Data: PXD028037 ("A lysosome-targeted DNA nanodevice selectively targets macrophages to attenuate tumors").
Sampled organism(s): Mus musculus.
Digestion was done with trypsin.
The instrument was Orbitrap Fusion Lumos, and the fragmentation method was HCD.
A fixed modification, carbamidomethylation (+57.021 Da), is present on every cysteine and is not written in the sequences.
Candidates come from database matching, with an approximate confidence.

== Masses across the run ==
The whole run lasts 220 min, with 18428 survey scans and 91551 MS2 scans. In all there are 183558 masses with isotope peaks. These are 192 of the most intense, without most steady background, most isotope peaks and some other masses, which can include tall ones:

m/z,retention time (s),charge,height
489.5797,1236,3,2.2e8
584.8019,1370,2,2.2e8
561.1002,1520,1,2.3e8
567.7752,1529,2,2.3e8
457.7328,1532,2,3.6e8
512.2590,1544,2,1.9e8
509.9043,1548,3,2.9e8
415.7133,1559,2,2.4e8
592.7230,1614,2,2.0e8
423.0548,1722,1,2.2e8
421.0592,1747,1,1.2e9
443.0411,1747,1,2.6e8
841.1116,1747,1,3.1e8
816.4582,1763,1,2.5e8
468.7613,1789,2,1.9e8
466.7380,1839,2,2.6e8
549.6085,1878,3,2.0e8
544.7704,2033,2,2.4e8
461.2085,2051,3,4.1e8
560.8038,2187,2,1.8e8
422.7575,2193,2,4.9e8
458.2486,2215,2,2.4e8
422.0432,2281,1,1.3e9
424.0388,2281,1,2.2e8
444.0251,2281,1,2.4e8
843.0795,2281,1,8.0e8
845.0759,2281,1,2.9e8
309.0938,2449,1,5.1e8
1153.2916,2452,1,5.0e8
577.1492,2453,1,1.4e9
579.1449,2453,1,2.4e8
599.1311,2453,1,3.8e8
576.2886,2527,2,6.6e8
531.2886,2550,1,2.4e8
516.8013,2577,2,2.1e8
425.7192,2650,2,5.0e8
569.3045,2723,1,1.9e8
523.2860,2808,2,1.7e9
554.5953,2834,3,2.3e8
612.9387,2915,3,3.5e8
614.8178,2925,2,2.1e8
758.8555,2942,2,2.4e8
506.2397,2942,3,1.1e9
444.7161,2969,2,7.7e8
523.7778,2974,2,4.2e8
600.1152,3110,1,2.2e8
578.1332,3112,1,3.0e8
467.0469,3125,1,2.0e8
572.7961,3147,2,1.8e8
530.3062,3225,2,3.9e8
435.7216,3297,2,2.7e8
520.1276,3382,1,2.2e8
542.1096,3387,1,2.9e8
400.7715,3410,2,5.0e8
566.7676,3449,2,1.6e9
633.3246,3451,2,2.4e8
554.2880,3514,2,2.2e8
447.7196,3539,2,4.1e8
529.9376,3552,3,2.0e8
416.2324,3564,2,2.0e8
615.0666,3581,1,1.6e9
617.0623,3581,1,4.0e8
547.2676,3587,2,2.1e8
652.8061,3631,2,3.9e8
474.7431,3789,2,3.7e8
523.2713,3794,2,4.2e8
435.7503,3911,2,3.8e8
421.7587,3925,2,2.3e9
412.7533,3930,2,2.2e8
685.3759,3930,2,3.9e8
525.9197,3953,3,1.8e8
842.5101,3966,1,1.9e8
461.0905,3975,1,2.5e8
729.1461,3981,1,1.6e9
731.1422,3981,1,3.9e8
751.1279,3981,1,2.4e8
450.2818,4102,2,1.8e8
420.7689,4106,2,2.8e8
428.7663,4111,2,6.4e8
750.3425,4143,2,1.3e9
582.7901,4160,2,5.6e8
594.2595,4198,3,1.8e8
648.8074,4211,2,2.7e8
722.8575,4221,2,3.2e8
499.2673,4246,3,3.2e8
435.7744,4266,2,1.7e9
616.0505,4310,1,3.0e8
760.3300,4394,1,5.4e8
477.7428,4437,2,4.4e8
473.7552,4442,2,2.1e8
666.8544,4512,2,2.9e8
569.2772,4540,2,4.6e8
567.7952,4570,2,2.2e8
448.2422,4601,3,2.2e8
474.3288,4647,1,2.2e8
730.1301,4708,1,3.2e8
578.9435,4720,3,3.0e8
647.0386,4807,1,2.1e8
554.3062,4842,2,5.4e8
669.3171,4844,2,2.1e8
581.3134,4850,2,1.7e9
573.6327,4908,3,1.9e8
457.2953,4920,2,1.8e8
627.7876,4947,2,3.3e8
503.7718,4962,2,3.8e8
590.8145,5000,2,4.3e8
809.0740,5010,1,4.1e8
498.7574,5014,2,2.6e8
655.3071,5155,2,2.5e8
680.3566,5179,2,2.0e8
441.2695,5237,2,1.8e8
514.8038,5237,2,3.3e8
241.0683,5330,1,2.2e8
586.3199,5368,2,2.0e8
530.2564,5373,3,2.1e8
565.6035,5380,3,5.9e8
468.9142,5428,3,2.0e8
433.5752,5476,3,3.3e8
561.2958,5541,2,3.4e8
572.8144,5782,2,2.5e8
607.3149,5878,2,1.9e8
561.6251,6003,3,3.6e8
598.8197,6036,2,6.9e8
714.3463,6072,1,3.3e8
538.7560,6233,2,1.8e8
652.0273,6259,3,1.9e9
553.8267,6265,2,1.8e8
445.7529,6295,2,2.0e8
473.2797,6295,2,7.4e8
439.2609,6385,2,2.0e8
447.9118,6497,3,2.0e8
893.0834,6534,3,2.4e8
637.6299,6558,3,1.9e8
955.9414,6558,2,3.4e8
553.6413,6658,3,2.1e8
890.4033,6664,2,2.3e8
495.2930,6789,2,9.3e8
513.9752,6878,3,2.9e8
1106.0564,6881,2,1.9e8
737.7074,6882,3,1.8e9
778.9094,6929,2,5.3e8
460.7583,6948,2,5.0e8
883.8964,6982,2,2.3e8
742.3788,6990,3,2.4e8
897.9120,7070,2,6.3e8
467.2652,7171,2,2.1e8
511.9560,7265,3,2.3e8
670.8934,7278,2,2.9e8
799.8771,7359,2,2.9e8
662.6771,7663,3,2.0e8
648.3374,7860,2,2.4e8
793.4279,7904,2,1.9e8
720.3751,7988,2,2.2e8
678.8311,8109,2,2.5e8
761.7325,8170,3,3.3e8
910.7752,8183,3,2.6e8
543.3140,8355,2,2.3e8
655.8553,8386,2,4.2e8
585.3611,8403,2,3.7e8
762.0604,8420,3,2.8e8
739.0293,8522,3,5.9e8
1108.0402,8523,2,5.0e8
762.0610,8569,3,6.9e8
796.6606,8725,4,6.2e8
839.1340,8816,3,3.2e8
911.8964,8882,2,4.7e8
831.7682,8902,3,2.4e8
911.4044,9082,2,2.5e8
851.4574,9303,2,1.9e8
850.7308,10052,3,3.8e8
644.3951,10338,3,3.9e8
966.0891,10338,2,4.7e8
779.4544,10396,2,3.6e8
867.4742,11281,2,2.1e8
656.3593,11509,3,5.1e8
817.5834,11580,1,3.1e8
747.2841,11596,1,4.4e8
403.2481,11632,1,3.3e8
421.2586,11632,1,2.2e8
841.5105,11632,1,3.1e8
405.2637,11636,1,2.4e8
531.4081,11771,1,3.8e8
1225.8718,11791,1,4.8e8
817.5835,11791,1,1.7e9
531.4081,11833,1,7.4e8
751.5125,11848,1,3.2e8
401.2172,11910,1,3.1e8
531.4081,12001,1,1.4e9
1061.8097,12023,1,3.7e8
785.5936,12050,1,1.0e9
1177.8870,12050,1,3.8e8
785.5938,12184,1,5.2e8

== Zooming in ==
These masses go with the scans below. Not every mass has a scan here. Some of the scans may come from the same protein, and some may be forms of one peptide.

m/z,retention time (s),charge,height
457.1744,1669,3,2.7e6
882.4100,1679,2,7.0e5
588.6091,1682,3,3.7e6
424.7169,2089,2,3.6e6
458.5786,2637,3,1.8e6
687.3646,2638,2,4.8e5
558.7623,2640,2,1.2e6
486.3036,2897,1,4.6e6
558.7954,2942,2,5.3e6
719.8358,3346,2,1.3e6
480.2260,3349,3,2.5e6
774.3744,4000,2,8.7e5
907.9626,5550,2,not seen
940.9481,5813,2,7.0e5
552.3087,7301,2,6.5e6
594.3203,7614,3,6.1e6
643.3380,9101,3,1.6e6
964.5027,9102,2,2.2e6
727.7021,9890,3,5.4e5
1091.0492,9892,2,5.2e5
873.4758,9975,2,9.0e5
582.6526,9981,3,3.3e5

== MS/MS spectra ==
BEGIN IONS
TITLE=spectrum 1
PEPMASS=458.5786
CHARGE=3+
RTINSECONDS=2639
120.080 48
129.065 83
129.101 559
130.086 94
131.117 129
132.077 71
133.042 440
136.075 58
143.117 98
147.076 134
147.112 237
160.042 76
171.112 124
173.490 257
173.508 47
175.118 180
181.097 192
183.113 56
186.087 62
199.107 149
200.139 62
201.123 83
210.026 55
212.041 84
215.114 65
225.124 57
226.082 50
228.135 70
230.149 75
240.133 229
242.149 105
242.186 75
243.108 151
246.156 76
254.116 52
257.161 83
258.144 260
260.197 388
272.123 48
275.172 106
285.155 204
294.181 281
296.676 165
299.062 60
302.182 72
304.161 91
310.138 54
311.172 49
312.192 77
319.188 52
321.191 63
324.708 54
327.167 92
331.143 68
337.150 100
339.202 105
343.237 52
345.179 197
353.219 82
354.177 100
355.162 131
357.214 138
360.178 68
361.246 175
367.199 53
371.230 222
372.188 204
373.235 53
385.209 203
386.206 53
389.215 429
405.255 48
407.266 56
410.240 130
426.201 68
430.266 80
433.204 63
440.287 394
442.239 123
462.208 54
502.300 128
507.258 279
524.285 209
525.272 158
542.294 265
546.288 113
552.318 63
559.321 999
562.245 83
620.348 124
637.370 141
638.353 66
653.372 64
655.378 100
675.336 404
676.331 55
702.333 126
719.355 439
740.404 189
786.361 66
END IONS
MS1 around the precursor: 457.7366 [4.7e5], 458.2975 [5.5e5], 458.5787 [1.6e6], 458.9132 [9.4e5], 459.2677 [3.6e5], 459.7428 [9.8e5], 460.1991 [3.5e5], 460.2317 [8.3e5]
Assignment: EKVANLCGINQK
Est. probability: 99%
Explained peaks: 129.101 y1-H2O+, 130.086 y1-NH3+, 133.042 imm(C(cam)), 147.112 y1+, 230.149 a2+, 240.133 b2-H2O+, 257.161 y2-H2O+, 258.144 b2+, 275.172 y2+, 285.155 int VAN, 319.188 b6-H2O++, 331.143 int LCG, 339.202 b3-H2O+, 357.214 b3+, 360.178 y6++, 372.188 y3-NH3+, 389.215 y3+, 410.240 b4-H2O+, 502.300 y4+, 524.285 b5-H2O+, 525.272 b5-NH3+, 542.294 b5+, 559.321 y5+, 637.370 b6-H2O+, 638.353 b6-NH3+, 655.378 b6+, 702.333 y6-NH3+, 719.355 y6+

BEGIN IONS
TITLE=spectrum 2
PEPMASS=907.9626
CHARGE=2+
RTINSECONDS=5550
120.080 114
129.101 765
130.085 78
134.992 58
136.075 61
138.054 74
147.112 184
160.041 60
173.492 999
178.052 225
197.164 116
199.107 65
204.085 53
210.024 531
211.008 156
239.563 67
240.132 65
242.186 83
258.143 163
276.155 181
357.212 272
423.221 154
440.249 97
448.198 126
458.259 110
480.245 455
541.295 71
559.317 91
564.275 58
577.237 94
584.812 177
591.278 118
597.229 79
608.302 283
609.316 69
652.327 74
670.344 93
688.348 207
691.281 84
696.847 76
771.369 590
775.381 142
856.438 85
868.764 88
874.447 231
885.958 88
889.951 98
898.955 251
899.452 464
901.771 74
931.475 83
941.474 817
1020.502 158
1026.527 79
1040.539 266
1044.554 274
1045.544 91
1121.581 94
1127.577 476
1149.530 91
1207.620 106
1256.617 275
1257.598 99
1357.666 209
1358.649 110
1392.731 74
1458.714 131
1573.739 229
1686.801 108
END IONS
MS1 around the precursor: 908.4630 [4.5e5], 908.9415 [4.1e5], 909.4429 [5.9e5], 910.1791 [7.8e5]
Assignment: KLDTTESVGIYQGFEK
Est. probability: 99%
Explained peaks: 120.080 imm(F), 129.101 y1-H2O+, 130.085 y1-NH3+, 136.075 imm(Y), 147.112 y1+, 242.186 b2+, 258.143 y2-H2O+, 276.155 y2+, 357.212 b3+, 423.221 y3+, 440.249 b4-H2O+, 458.259 b4+, 480.245 y4+, 541.295 b5-H2O+, 559.317 b5+, 591.278 y5-NH3+, 608.302 y5+, 670.344 b6-H2O+, 688.348 b6+, 696.847 b13++, 771.369 y6+, 775.381 b7+, 856.438 b8-H2O+, 874.447 b8+, 898.955 precursor-H2O++, 899.452 precursor-NH3++, 931.475 b9+, 941.474 y8+, 1026.527 b10-H2O+, 1040.539 y9+, 1044.554 b10+, 1127.577 y10+, 1207.620 b11+, 1256.617 y11+, 1357.666 y12+, 1458.714 y13+, 1573.739 y14+, 1686.801 y15+

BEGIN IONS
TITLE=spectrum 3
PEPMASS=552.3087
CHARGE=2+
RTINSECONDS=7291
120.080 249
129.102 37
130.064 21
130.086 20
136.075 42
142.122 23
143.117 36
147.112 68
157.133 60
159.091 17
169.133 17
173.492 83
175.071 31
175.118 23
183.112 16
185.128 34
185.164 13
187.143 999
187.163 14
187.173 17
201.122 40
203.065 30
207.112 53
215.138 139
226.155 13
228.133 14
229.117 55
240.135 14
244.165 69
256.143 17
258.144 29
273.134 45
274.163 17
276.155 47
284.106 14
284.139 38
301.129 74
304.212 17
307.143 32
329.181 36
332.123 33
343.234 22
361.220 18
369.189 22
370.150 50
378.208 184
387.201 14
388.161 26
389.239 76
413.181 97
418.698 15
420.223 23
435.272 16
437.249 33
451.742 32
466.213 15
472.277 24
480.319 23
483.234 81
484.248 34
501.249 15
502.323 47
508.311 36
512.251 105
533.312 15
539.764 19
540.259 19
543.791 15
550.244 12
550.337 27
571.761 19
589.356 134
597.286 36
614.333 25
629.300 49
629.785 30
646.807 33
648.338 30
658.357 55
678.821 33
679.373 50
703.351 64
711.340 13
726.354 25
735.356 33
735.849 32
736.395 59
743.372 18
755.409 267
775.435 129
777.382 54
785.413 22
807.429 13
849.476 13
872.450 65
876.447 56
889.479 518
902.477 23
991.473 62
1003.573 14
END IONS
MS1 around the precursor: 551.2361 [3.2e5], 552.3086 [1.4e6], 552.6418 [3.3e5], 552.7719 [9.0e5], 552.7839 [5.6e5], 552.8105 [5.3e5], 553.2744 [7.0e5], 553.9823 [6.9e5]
Assignment: TINWSLLEK
Est. probability: 99%
Explained peaks: 129.102 y1-H2O+, 130.086 y1-NH3+, 147.112 y1+, 159.091 imm(W), 183.112 int SL-H2O, 187.143 a2+, 201.122 int SL, 215.138 b2+, 228.133 int IN, 258.144 y2-H2O+, 273.134 int NW-CO, 276.155 y2+, 301.129 int NW, 329.181 b3+, 369.189 int WSL-H2O, 370.150 int NWS-H2O, 387.201 int WSL, 388.161 int NWS, 389.239 y3+, 502.323 y4+, 543.791 precursor-NH3++, 589.356 y5+, 775.435 y6+, 872.450 y7-NH3+, 889.479 y7+
Likely also present: DSFPWEVPK (2+, m/z 552.77): 203.065 b2+, 244.165 y2+, 343.234 y3+, 472.277 y4+, 658.357 y5+, 755.409 y6+, 902.477 y7+

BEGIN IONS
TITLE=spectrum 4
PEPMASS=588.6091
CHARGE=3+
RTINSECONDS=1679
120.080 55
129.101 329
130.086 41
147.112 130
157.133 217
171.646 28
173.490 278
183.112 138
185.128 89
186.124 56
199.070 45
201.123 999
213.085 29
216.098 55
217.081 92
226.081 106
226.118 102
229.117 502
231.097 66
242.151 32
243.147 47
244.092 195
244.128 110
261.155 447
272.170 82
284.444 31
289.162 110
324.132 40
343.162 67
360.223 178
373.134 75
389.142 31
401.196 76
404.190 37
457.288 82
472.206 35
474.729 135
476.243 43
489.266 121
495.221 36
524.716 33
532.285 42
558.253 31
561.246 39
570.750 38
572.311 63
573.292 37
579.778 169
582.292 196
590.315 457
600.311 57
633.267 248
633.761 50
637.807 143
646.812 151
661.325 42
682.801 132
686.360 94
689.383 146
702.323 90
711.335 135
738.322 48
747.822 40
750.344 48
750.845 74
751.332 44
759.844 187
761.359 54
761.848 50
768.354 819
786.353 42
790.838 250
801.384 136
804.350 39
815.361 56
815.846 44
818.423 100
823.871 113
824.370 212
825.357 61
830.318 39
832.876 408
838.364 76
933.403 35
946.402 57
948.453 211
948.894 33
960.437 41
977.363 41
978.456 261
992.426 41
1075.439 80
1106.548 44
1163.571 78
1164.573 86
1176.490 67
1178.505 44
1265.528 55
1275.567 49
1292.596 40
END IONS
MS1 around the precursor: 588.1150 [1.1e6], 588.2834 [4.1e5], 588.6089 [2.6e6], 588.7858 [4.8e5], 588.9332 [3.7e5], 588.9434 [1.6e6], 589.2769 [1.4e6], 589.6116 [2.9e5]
Assignment: VENEEGKCEVTEVNK
Est. probability: 99%
Explained peaks: 129.101 y1-H2O+, 130.086 y1-NH3+, 147.112 y1+, 186.124 int GK, 201.123 a2+, 213.085 int TE-H2O, 216.098 int EN-CO, 226.081 int EN-H2O, 229.117 b2+, 231.097 int TE, 243.147 y2-H2O+, 244.092 int EN, 244.128 y2-NH3+, 261.155 y2+, 343.162 b3+, 360.223 y3+, 373.134 int ENE, 401.196 y7-NH3++, 472.206 b4+, 489.266 y4+, 572.311 y5-H2O+, 573.292 y5-NH3+, 582.292 y10++, 590.315 y5+, 637.807 y11-H2O++, 646.812 y11++, 689.383 y6+, 702.323 y12-H2O++, 711.335 y12++, 759.844 y13-NH3++, 768.354 y13++, 786.353 b7+, 801.384 y7-NH3+, 818.423 y7+, 823.871 y14-H2O++, 824.370 y14-NH3++, 832.876 y14++, 946.402 b8+, 960.437 y8-H2O+, 978.456 y8+, 1075.439 b9+, 1106.548 y9+, 1163.571 y10+, 1164.573 y10+ iso1, 1275.567 b11+, 1292.596 y11+

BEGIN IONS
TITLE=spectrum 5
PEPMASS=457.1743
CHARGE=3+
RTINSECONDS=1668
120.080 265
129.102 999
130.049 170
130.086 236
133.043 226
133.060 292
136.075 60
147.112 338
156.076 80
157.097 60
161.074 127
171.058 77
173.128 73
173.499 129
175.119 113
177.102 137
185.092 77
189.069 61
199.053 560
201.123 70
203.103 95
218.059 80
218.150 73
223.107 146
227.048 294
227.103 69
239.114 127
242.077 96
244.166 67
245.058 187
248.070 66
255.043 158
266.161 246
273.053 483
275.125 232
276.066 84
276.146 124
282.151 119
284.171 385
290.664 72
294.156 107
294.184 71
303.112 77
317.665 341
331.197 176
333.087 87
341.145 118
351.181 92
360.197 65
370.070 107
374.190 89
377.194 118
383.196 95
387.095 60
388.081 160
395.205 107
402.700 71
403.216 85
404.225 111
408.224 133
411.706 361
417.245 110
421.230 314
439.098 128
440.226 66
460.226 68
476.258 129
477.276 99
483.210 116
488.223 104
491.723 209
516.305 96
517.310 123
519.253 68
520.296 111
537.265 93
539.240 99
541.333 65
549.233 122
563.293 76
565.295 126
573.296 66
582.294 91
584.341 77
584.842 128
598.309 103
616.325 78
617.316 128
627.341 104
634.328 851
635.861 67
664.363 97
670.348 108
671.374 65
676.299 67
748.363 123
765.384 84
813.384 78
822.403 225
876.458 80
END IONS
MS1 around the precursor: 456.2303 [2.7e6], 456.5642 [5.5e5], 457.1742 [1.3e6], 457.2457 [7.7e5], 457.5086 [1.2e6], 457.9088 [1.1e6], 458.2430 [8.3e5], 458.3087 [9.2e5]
Assignment: unassigned

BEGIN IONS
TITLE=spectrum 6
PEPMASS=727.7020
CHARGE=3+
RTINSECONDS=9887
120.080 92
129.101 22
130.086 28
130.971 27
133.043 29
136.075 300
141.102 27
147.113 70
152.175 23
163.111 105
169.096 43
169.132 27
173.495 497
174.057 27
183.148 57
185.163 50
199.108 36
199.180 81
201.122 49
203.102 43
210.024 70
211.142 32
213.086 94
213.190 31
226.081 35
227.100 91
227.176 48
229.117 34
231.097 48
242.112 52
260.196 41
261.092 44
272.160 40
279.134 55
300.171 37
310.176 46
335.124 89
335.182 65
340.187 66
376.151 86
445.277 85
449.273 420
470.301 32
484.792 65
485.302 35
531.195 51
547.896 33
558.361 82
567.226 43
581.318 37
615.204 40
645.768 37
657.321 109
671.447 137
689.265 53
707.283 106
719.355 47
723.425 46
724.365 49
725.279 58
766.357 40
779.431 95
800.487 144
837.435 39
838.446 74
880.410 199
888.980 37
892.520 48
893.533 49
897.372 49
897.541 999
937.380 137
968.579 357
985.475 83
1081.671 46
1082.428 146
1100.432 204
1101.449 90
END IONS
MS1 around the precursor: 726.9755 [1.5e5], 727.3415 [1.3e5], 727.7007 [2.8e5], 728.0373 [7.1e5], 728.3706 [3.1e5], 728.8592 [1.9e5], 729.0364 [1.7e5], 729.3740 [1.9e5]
Assignment: ASTFCGTPDYIAPEILQGLK
Est. probability: 99%
Explained peaks: 120.080 imm(F), 129.101 y1-H2O+, 130.086 y1-NH3+, 133.043 imm(C(cam)), 136.075 imm(Y), 141.102 int AP-CO, 147.113 y1+, 169.096 int AP, 199.108 int TP, 199.180 int IL-CO, 213.086 int PD, 227.176 int IL, 242.112 b3-H2O+, 260.196 y2+, 340.187 int PEI, 376.151 int PDY, 445.277 y4+, 449.273 y8++, 484.792 y9++, 558.361 y5+, 567.226 b5+, 657.321 int PDYIAP, 671.447 y6+, 707.283 b7-H2O+, 779.431 y14++, 800.487 y7+, 897.541 y8+, 937.380 b9+, 968.579 y9+, 1081.671 y10+, 1082.428 b10-H2O+, 1100.432 b10+

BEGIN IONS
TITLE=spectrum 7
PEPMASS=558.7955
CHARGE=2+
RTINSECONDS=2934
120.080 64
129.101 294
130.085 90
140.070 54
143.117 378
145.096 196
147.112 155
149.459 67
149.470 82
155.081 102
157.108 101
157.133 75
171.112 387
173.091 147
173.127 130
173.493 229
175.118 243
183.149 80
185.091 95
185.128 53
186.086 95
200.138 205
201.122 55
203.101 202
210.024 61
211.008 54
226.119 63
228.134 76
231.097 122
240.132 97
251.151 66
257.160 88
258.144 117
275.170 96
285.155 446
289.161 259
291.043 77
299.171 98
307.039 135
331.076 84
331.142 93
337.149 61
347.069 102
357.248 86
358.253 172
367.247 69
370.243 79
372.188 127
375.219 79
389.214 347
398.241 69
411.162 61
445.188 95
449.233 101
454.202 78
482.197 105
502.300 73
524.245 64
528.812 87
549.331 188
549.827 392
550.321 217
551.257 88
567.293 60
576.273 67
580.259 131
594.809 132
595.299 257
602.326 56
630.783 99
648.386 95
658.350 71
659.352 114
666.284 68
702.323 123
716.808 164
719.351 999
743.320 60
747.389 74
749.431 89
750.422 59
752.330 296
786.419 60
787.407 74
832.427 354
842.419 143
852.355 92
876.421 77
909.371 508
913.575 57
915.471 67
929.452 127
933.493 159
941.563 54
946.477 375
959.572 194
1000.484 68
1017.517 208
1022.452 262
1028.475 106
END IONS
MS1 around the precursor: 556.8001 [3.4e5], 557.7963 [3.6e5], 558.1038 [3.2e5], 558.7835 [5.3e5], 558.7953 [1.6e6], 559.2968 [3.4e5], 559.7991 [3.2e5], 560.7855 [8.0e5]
Against scan 1, this peptide measures about 257.14 Da lighter. The peaks in common include that scan's y1+, y2+, y3+, y4+ and y6+. Shifted by that mass: scan 1's b5+ to 285.155 (b3+ here), b6+ to 398.241 (b4+ here).
Assignment: VANLCGINQK
Est. probability: 99%
Explained peaks: 129.101 y1-H2O+, 130.085 y1-NH3+, 143.117 a2+, 147.112 y1+, 171.112 b2+, 257.160 a3+, 258.144 y2-NH3+, 275.170 y2+, 285.155 b3+, 299.171 int ANL, 331.142 int LCG, 370.243 a4+, 372.188 y3-NH3+, 389.214 y3+, 398.241 b4+, 445.188 int NLCG, 502.300 y4+, 702.323 y6-NH3+, 719.351 y6+, 832.427 y7+, 842.419 b8+, 929.452 y8-NH3+, 946.477 y8+, 1000.484 y9-NH3+, 1017.517 y9+

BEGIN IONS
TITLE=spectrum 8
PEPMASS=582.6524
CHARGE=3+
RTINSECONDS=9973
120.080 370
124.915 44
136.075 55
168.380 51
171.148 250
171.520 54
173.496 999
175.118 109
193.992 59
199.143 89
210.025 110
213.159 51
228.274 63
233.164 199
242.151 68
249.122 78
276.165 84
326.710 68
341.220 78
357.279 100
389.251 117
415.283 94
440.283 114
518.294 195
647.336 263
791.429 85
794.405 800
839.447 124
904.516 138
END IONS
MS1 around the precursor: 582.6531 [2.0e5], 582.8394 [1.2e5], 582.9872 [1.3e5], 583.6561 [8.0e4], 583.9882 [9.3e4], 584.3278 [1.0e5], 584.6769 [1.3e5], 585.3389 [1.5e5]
Assignment: VVGALVDQGIFEELTR
Est. probability: 99%
Explained peaks: 120.080 imm(F), 171.148 a2+, 175.118 y1+, 199.143 b2+, 213.159 int LV, 242.151 int GAL, 276.165 y2+, 341.220 int VGAL, 389.251 y3+, 440.283 b5+, 518.294 y4+, 647.336 y5+, 794.405 y6+, 839.447 b9+

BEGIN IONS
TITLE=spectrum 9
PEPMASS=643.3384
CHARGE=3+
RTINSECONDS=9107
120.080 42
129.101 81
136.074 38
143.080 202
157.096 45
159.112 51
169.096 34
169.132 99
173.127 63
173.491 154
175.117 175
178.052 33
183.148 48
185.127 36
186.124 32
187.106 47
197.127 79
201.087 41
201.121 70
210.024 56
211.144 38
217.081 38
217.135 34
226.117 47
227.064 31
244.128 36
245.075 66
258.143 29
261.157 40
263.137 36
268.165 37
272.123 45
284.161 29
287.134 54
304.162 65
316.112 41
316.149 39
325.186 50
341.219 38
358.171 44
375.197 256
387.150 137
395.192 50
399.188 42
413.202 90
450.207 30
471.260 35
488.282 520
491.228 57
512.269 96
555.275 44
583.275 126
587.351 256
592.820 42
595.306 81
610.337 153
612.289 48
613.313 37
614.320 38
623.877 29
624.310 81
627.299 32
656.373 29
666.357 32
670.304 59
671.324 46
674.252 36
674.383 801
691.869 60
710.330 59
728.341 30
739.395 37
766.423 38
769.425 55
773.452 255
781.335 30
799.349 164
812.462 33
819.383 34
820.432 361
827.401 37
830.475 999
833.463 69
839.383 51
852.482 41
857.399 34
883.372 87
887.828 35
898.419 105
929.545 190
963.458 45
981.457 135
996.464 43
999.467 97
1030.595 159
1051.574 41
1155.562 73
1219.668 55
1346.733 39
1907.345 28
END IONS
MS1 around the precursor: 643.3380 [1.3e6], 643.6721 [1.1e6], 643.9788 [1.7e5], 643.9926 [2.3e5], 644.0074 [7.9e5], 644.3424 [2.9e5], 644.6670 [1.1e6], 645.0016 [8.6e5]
Assignment: AAEDPVSEVTVGVSVLAER
Est. probability: 99%
Explained peaks: 129.101 int VG-CO, 143.080 b2+, 157.096 int VG, 159.112 int VS-CO, 169.096 int VS-H2O, 169.132 int PV-CO, 175.117 y1+, 185.127 int LA, 187.106 int VS, 197.127 int PV, 201.087 int AE, 217.081 int SE, 227.064 int ED-H2O, 244.128 a3+, 245.075 int ED, 258.143 int TVG, 272.123 b3+, 284.161 int PVS, 287.134 y2-NH3+, 304.162 y2+, 316.112 int AED, 316.149 int VSE, 358.171 y3-NH3+, 375.197 y3+, 387.150 b4+, 399.188 int DPVS, 413.202 int PVSE, 471.260 y4-NH3+, 488.282 y4+, 512.269 int PVSEV, 555.275 a6+, 583.275 b6+, 587.351 y5+, 656.373 y6-H2O+, 670.304 b7+, 674.383 y6+, 773.452 y7+, 781.335 b8-H2O+, 799.349 b8+, 812.462 y8-H2O+, 820.432 y16-NH3++, 830.475 y8+, 898.419 b9+, 929.545 y9+, 981.457 b10-H2O+, 999.467 b10+, 1030.595 y10+, 1155.562 b12+

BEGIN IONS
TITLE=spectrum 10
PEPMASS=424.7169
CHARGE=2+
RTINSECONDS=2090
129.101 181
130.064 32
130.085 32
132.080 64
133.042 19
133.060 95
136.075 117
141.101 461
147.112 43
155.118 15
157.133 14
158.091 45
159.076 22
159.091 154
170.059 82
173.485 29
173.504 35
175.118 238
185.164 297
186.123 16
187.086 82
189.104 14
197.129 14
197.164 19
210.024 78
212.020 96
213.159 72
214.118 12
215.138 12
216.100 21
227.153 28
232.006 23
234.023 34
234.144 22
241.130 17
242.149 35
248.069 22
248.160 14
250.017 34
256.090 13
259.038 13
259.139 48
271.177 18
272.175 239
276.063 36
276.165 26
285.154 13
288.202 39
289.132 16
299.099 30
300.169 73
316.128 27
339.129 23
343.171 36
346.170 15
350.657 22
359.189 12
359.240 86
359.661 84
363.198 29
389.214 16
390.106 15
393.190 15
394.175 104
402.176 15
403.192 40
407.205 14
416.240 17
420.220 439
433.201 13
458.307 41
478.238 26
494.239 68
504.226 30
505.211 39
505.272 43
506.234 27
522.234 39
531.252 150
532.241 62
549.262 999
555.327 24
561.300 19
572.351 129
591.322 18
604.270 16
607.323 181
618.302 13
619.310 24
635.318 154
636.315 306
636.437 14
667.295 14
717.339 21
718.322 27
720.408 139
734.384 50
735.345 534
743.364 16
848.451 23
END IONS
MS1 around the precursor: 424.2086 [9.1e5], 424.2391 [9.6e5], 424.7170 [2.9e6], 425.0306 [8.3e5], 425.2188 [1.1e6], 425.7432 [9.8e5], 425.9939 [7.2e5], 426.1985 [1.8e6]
Assignment: IWEGSTR
Est. probability: 99%
Explained peaks: 158.091 y1-NH3+, 159.091 imm(W), 175.118 y1+, 259.139 y2-NH3+, 272.175 a2+, 276.165 y2+, 300.169 b2+, 316.128 int WE, 346.170 y3-NH3+, 359.661 y6-NH3++, 363.198 y3+, 403.192 y4-NH3+, 420.220 y4+, 531.252 y5-H2O+, 532.241 y5-NH3+, 549.262 y5+, 717.339 y6-H2O+, 718.322 y6-NH3+, 735.345 y6+

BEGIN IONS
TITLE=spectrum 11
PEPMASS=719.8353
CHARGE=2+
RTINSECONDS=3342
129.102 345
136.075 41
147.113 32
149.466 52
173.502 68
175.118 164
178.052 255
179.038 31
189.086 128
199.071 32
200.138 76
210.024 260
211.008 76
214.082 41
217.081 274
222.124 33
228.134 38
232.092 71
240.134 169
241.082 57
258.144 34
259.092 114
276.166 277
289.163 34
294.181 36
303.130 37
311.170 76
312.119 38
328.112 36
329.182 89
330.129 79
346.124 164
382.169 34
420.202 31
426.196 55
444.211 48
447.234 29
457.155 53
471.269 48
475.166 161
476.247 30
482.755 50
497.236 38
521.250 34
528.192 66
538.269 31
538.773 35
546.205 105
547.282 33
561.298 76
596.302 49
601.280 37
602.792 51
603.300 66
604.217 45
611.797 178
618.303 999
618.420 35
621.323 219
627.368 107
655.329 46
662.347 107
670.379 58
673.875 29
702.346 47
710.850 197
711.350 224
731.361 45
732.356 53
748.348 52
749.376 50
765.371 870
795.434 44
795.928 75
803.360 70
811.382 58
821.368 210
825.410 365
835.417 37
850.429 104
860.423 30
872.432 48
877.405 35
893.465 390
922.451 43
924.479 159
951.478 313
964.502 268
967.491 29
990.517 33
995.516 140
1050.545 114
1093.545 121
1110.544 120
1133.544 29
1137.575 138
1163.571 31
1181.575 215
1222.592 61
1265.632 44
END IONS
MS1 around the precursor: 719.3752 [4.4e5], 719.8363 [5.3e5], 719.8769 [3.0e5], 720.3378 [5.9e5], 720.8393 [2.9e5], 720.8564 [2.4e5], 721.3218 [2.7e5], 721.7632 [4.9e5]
Assignment: SEEEAKFPTMNR
Est. probability: 99%
Explained peaks: 175.118 y1+, 189.086 a2+, 199.071 b2-H2O+, 200.138 int AK, 217.081 b2+, 241.082 int EE-H2O, 259.092 int EE, 289.163 y2+, 311.170 int EAK-H2O, 312.119 int EEA-H2O, 328.112 b3-H2O+, 329.182 int EAK, 330.129 int EEA, 346.124 b3+, 420.202 y3+, 447.234 y7++, 457.155 b4-H2O+, 475.166 b4+, 476.247 int EAKF, 482.755 y8++, 521.250 y4+, 528.192 b5-H2O+, 538.269 y9-H2O++, 538.773 y9-H2O++ iso1, 546.205 b5+, 601.280 y5-NH3+, 602.792 y10-H2O++, 611.797 y10++, 618.303 y5+, 748.348 y6-NH3+, 765.371 y6+, 803.360 b7-H2O+, 821.368 b7+, 893.465 y7+, 964.502 y8+, 1093.545 y9+, 1222.592 y10+

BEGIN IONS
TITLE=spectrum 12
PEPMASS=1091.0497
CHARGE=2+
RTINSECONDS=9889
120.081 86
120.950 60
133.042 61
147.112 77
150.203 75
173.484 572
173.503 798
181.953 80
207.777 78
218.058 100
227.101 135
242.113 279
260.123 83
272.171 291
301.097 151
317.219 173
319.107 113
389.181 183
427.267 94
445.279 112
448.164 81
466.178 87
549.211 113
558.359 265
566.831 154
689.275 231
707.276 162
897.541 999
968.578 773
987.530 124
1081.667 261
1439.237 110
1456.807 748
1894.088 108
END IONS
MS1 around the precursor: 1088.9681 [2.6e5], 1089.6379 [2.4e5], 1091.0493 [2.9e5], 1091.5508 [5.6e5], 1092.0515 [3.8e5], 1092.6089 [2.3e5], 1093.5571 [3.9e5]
Same neutral mass as scan 6, at another charge and at about the same time. Recurring here: scan 6's y1+, y4+, y5+, y8+, y9+ and y10+.
Assignment: ASTFCGTPDYIAPEILQGLK
Est. probability: 90%
Explained peaks: 120.081 imm(F), 133.042 imm(C(cam)), 147.112 y1+, 218.058 int CG, 227.101 int PE, 242.113 b3-H2O+, 260.123 b3+, 301.097 int CGT-H2O, 317.219 y3+, 319.107 int CGT, 389.181 b4-H2O+, 427.267 y4-H2O+, 445.279 y4+, 466.178 int TFCG, 549.211 b5-H2O+, 558.359 y5+, 707.276 b7-H2O+, 897.541 y8+, 968.578 y9+, 1081.667 y10+, 1456.807 y13+

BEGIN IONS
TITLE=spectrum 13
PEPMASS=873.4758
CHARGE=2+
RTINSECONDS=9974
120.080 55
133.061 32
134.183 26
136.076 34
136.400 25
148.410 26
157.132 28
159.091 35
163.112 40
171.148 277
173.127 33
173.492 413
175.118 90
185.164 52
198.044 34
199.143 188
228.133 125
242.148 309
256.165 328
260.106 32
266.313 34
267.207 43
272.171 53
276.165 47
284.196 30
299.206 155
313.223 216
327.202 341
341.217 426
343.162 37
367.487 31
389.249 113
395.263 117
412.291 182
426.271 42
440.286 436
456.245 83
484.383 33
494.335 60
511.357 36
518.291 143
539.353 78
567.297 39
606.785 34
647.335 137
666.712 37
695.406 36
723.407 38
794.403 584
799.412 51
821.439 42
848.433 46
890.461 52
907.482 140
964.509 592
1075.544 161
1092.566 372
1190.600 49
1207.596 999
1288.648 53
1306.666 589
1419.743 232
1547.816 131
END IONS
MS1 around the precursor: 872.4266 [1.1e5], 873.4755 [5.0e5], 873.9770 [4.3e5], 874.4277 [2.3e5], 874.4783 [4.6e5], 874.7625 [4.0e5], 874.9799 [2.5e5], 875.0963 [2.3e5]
The same neutral mass as scan 8, in a different charge state and at about the same time. The peaks in common include that scan's b2+, b5+, y1+, y2+, y3+, y4+, y5+ and y6+.
Assignment: VVGALVDQGIFEELTR
Est. probability: 99%
Explained peaks: 120.080 imm(F), 171.148 a2+, 175.118 y1+, 199.143 b2+, 228.133 int VGA, 242.148 int GAL, 256.165 b3+, 276.165 y2+, 284.196 int ALV, 299.206 a4+, 327.202 b4+, 341.217 int VGAL, 343.162 int VDQ, 389.249 y3+, 412.291 a5+, 440.286 b5+, 456.245 int LVDQ, 511.357 a6+, 518.291 y4+, 539.353 b6+, 647.335 y5+, 794.403 y6+, 890.461 y7-NH3+, 907.482 y7+, 964.509 y8+, 1075.544 y9-NH3+, 1092.566 y9+, 1207.596 y10+, 1288.648 y11-H2O+, 1306.666 y11+, 1419.743 y12+, 1547.816 y14+

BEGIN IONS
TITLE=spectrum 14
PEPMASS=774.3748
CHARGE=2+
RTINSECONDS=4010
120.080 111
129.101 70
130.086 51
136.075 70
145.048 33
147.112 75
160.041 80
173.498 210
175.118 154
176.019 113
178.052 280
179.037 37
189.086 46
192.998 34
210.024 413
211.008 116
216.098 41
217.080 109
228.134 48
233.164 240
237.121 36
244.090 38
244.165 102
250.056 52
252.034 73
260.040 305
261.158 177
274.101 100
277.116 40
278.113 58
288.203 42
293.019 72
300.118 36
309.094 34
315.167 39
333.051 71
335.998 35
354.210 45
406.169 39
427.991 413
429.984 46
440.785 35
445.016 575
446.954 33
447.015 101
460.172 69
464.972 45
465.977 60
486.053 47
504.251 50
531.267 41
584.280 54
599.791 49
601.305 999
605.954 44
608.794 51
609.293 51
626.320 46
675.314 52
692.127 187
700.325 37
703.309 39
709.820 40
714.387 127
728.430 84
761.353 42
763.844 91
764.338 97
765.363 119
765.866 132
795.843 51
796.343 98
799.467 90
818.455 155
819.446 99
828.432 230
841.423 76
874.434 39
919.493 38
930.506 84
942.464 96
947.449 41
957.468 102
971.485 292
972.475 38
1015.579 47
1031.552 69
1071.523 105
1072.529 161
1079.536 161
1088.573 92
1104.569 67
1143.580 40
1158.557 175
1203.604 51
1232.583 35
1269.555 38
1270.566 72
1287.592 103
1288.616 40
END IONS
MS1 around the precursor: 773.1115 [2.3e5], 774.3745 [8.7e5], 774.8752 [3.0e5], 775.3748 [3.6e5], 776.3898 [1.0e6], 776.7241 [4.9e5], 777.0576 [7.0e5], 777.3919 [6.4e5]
Assignment: LFESNENLPSNQR
Est. probability: 99%
Explained peaks: 120.080 imm(F), 175.118 y1+, 233.164 a2+, 261.158 b2+, 504.251 y4+, 584.280 y5-NH3+, 601.305 y5+, 714.387 y6+, 765.363 precursor-H2O++, 765.866 precursor-NH3++, 828.432 y7+, 947.449 b8+, 957.468 y8+, 1071.523 y9+, 1158.557 y10+, 1270.566 y11-NH3+, 1287.592 y11+
Likely also present: YNQATPTFHQWR (2+, m/z 774.87): 278.113 b2+, 406.169 b3+, 874.434 y6+, 971.485 y7+, 1072.529 y8+

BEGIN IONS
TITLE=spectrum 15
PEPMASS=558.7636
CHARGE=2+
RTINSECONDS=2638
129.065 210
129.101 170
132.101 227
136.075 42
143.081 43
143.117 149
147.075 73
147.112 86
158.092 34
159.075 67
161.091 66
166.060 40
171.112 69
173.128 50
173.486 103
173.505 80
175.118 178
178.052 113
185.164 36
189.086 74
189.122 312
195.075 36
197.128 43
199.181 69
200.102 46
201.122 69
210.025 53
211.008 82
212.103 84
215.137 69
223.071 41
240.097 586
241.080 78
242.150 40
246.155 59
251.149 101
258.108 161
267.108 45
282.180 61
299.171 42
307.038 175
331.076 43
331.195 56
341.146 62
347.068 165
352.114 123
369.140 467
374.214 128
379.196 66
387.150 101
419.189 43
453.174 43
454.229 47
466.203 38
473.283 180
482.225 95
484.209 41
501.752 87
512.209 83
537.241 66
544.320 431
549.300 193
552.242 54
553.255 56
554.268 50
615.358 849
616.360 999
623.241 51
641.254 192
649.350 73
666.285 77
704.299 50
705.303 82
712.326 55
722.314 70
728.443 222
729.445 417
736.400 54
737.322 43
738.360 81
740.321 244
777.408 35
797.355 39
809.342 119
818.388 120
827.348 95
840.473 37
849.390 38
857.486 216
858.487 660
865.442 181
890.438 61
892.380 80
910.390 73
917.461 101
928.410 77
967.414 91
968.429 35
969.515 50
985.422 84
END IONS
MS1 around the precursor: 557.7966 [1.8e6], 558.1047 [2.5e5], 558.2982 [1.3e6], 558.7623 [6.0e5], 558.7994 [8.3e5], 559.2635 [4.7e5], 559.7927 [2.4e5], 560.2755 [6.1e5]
Assignment: STGEHEVSTGL
Est. probability: 99%
Explained peaks: 132.101 y1+, 161.091 a2+, 171.112 y2-H2O+, 189.086 b2+, 189.122 y2+, 484.209 b10-H2O++, 512.209 b5+, 623.241 b6-H2O+, 641.254 b6+, 712.326 a7+, 722.314 b7-H2O+, 740.321 b7+, 809.342 b8-H2O+, 827.348 b8+, 910.390 b9-H2O+, 928.410 b9+, 967.414 b10-H2O+, 985.422 b10+
Likely also present: EQEIAAVQAR (2+, m/z 557.80): 175.118 y1+, 246.155 y2+, 258.108 b2+, 374.214 y3+, 387.150 b3+, 473.283 y4+, 544.320 y5+, 615.358 y6+, 728.443 y7+, 857.486 y8+

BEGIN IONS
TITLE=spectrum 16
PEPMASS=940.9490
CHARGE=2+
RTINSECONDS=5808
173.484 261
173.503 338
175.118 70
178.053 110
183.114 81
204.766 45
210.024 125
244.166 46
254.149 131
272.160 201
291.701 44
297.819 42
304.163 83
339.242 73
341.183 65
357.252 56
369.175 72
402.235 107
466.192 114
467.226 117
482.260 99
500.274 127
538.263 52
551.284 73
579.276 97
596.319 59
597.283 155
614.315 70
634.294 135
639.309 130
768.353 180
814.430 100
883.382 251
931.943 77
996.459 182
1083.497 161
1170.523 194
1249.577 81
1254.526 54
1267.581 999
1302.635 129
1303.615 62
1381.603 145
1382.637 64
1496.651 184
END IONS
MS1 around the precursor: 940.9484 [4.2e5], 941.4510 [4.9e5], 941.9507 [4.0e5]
Assignment: LGTLDNPSSLDETAYER
Est. probability: 99%
Explained peaks: 175.118 y1+, 244.166 a3+, 254.149 b3-H2O+, 272.160 b3+, 304.163 y2+, 467.226 y3+, 482.260 b5-H2O+, 500.274 b5+, 538.263 y4+, 597.283 b6-NH3+, 614.315 b6+, 634.294 y11++, 639.309 y5+, 768.353 y6+, 883.382 y7+, 931.943 precursor-H2O++, 996.459 y8+, 1083.497 y9+, 1170.523 y10+, 1249.577 y11-H2O+, 1267.581 y11+, 1496.651 y13+

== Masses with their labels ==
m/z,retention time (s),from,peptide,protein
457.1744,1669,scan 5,not assigned,-
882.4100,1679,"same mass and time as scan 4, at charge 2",VENEEGKCEVTEVNK,Ahsa1
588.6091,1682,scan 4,VENEEGKCEVTEVNK,Ahsa1
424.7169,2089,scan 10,IWEGSTR,Prkcd
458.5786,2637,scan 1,EKVANLCGINQK,Prkcd
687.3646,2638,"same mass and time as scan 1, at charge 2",EKVANLCGINQK,Prkcd
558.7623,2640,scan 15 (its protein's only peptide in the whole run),STGEHEVSTGL,Ccr5 (rests on one peptide)
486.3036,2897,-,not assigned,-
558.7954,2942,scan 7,VANLCGINQK,Prkcd (or a close relative)
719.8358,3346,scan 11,SEEEAKFPTMNR,Prkcd
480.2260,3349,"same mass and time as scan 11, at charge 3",SEEEAKFPTMNR,Prkcd
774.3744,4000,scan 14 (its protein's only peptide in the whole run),LFESNENLPSNQR,N4bp1 (rests on one peptide)
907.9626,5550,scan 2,KLDTTESVGIYQGFEK,Prkcd
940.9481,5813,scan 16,LGTLDNPSSLDETAYER,Fxn
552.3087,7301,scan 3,TINWSLLEK,Prkcd
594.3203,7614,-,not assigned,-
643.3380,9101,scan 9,AAEDPVSEVTVGVSVLAER,Prkcd
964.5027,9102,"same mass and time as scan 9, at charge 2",AAEDPVSEVTVGVSVLAER,Prkcd
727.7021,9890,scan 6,ASTFCGTPDYIAPEILQGLK,Prkcd
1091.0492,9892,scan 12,ASTFCGTPDYIAPEILQGLK,Prkcd
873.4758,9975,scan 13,VVGALVDQGIFEELTR,Tbc1d9b
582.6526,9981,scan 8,VVGALVDQGIFEELTR,Tbc1d9b

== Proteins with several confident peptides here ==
- Scans 1, 2, 3, 6, 7, 9, 10, 11 and 12: 8 peptides of Protein kinase C delta type (Prkcd, P28867). These scans cover residues 76-94, 133-144, 274-285, 301-316, 335-341, 503-522 and 603-611 of its 674 residues. 1 of the peptides could also come from a close relative.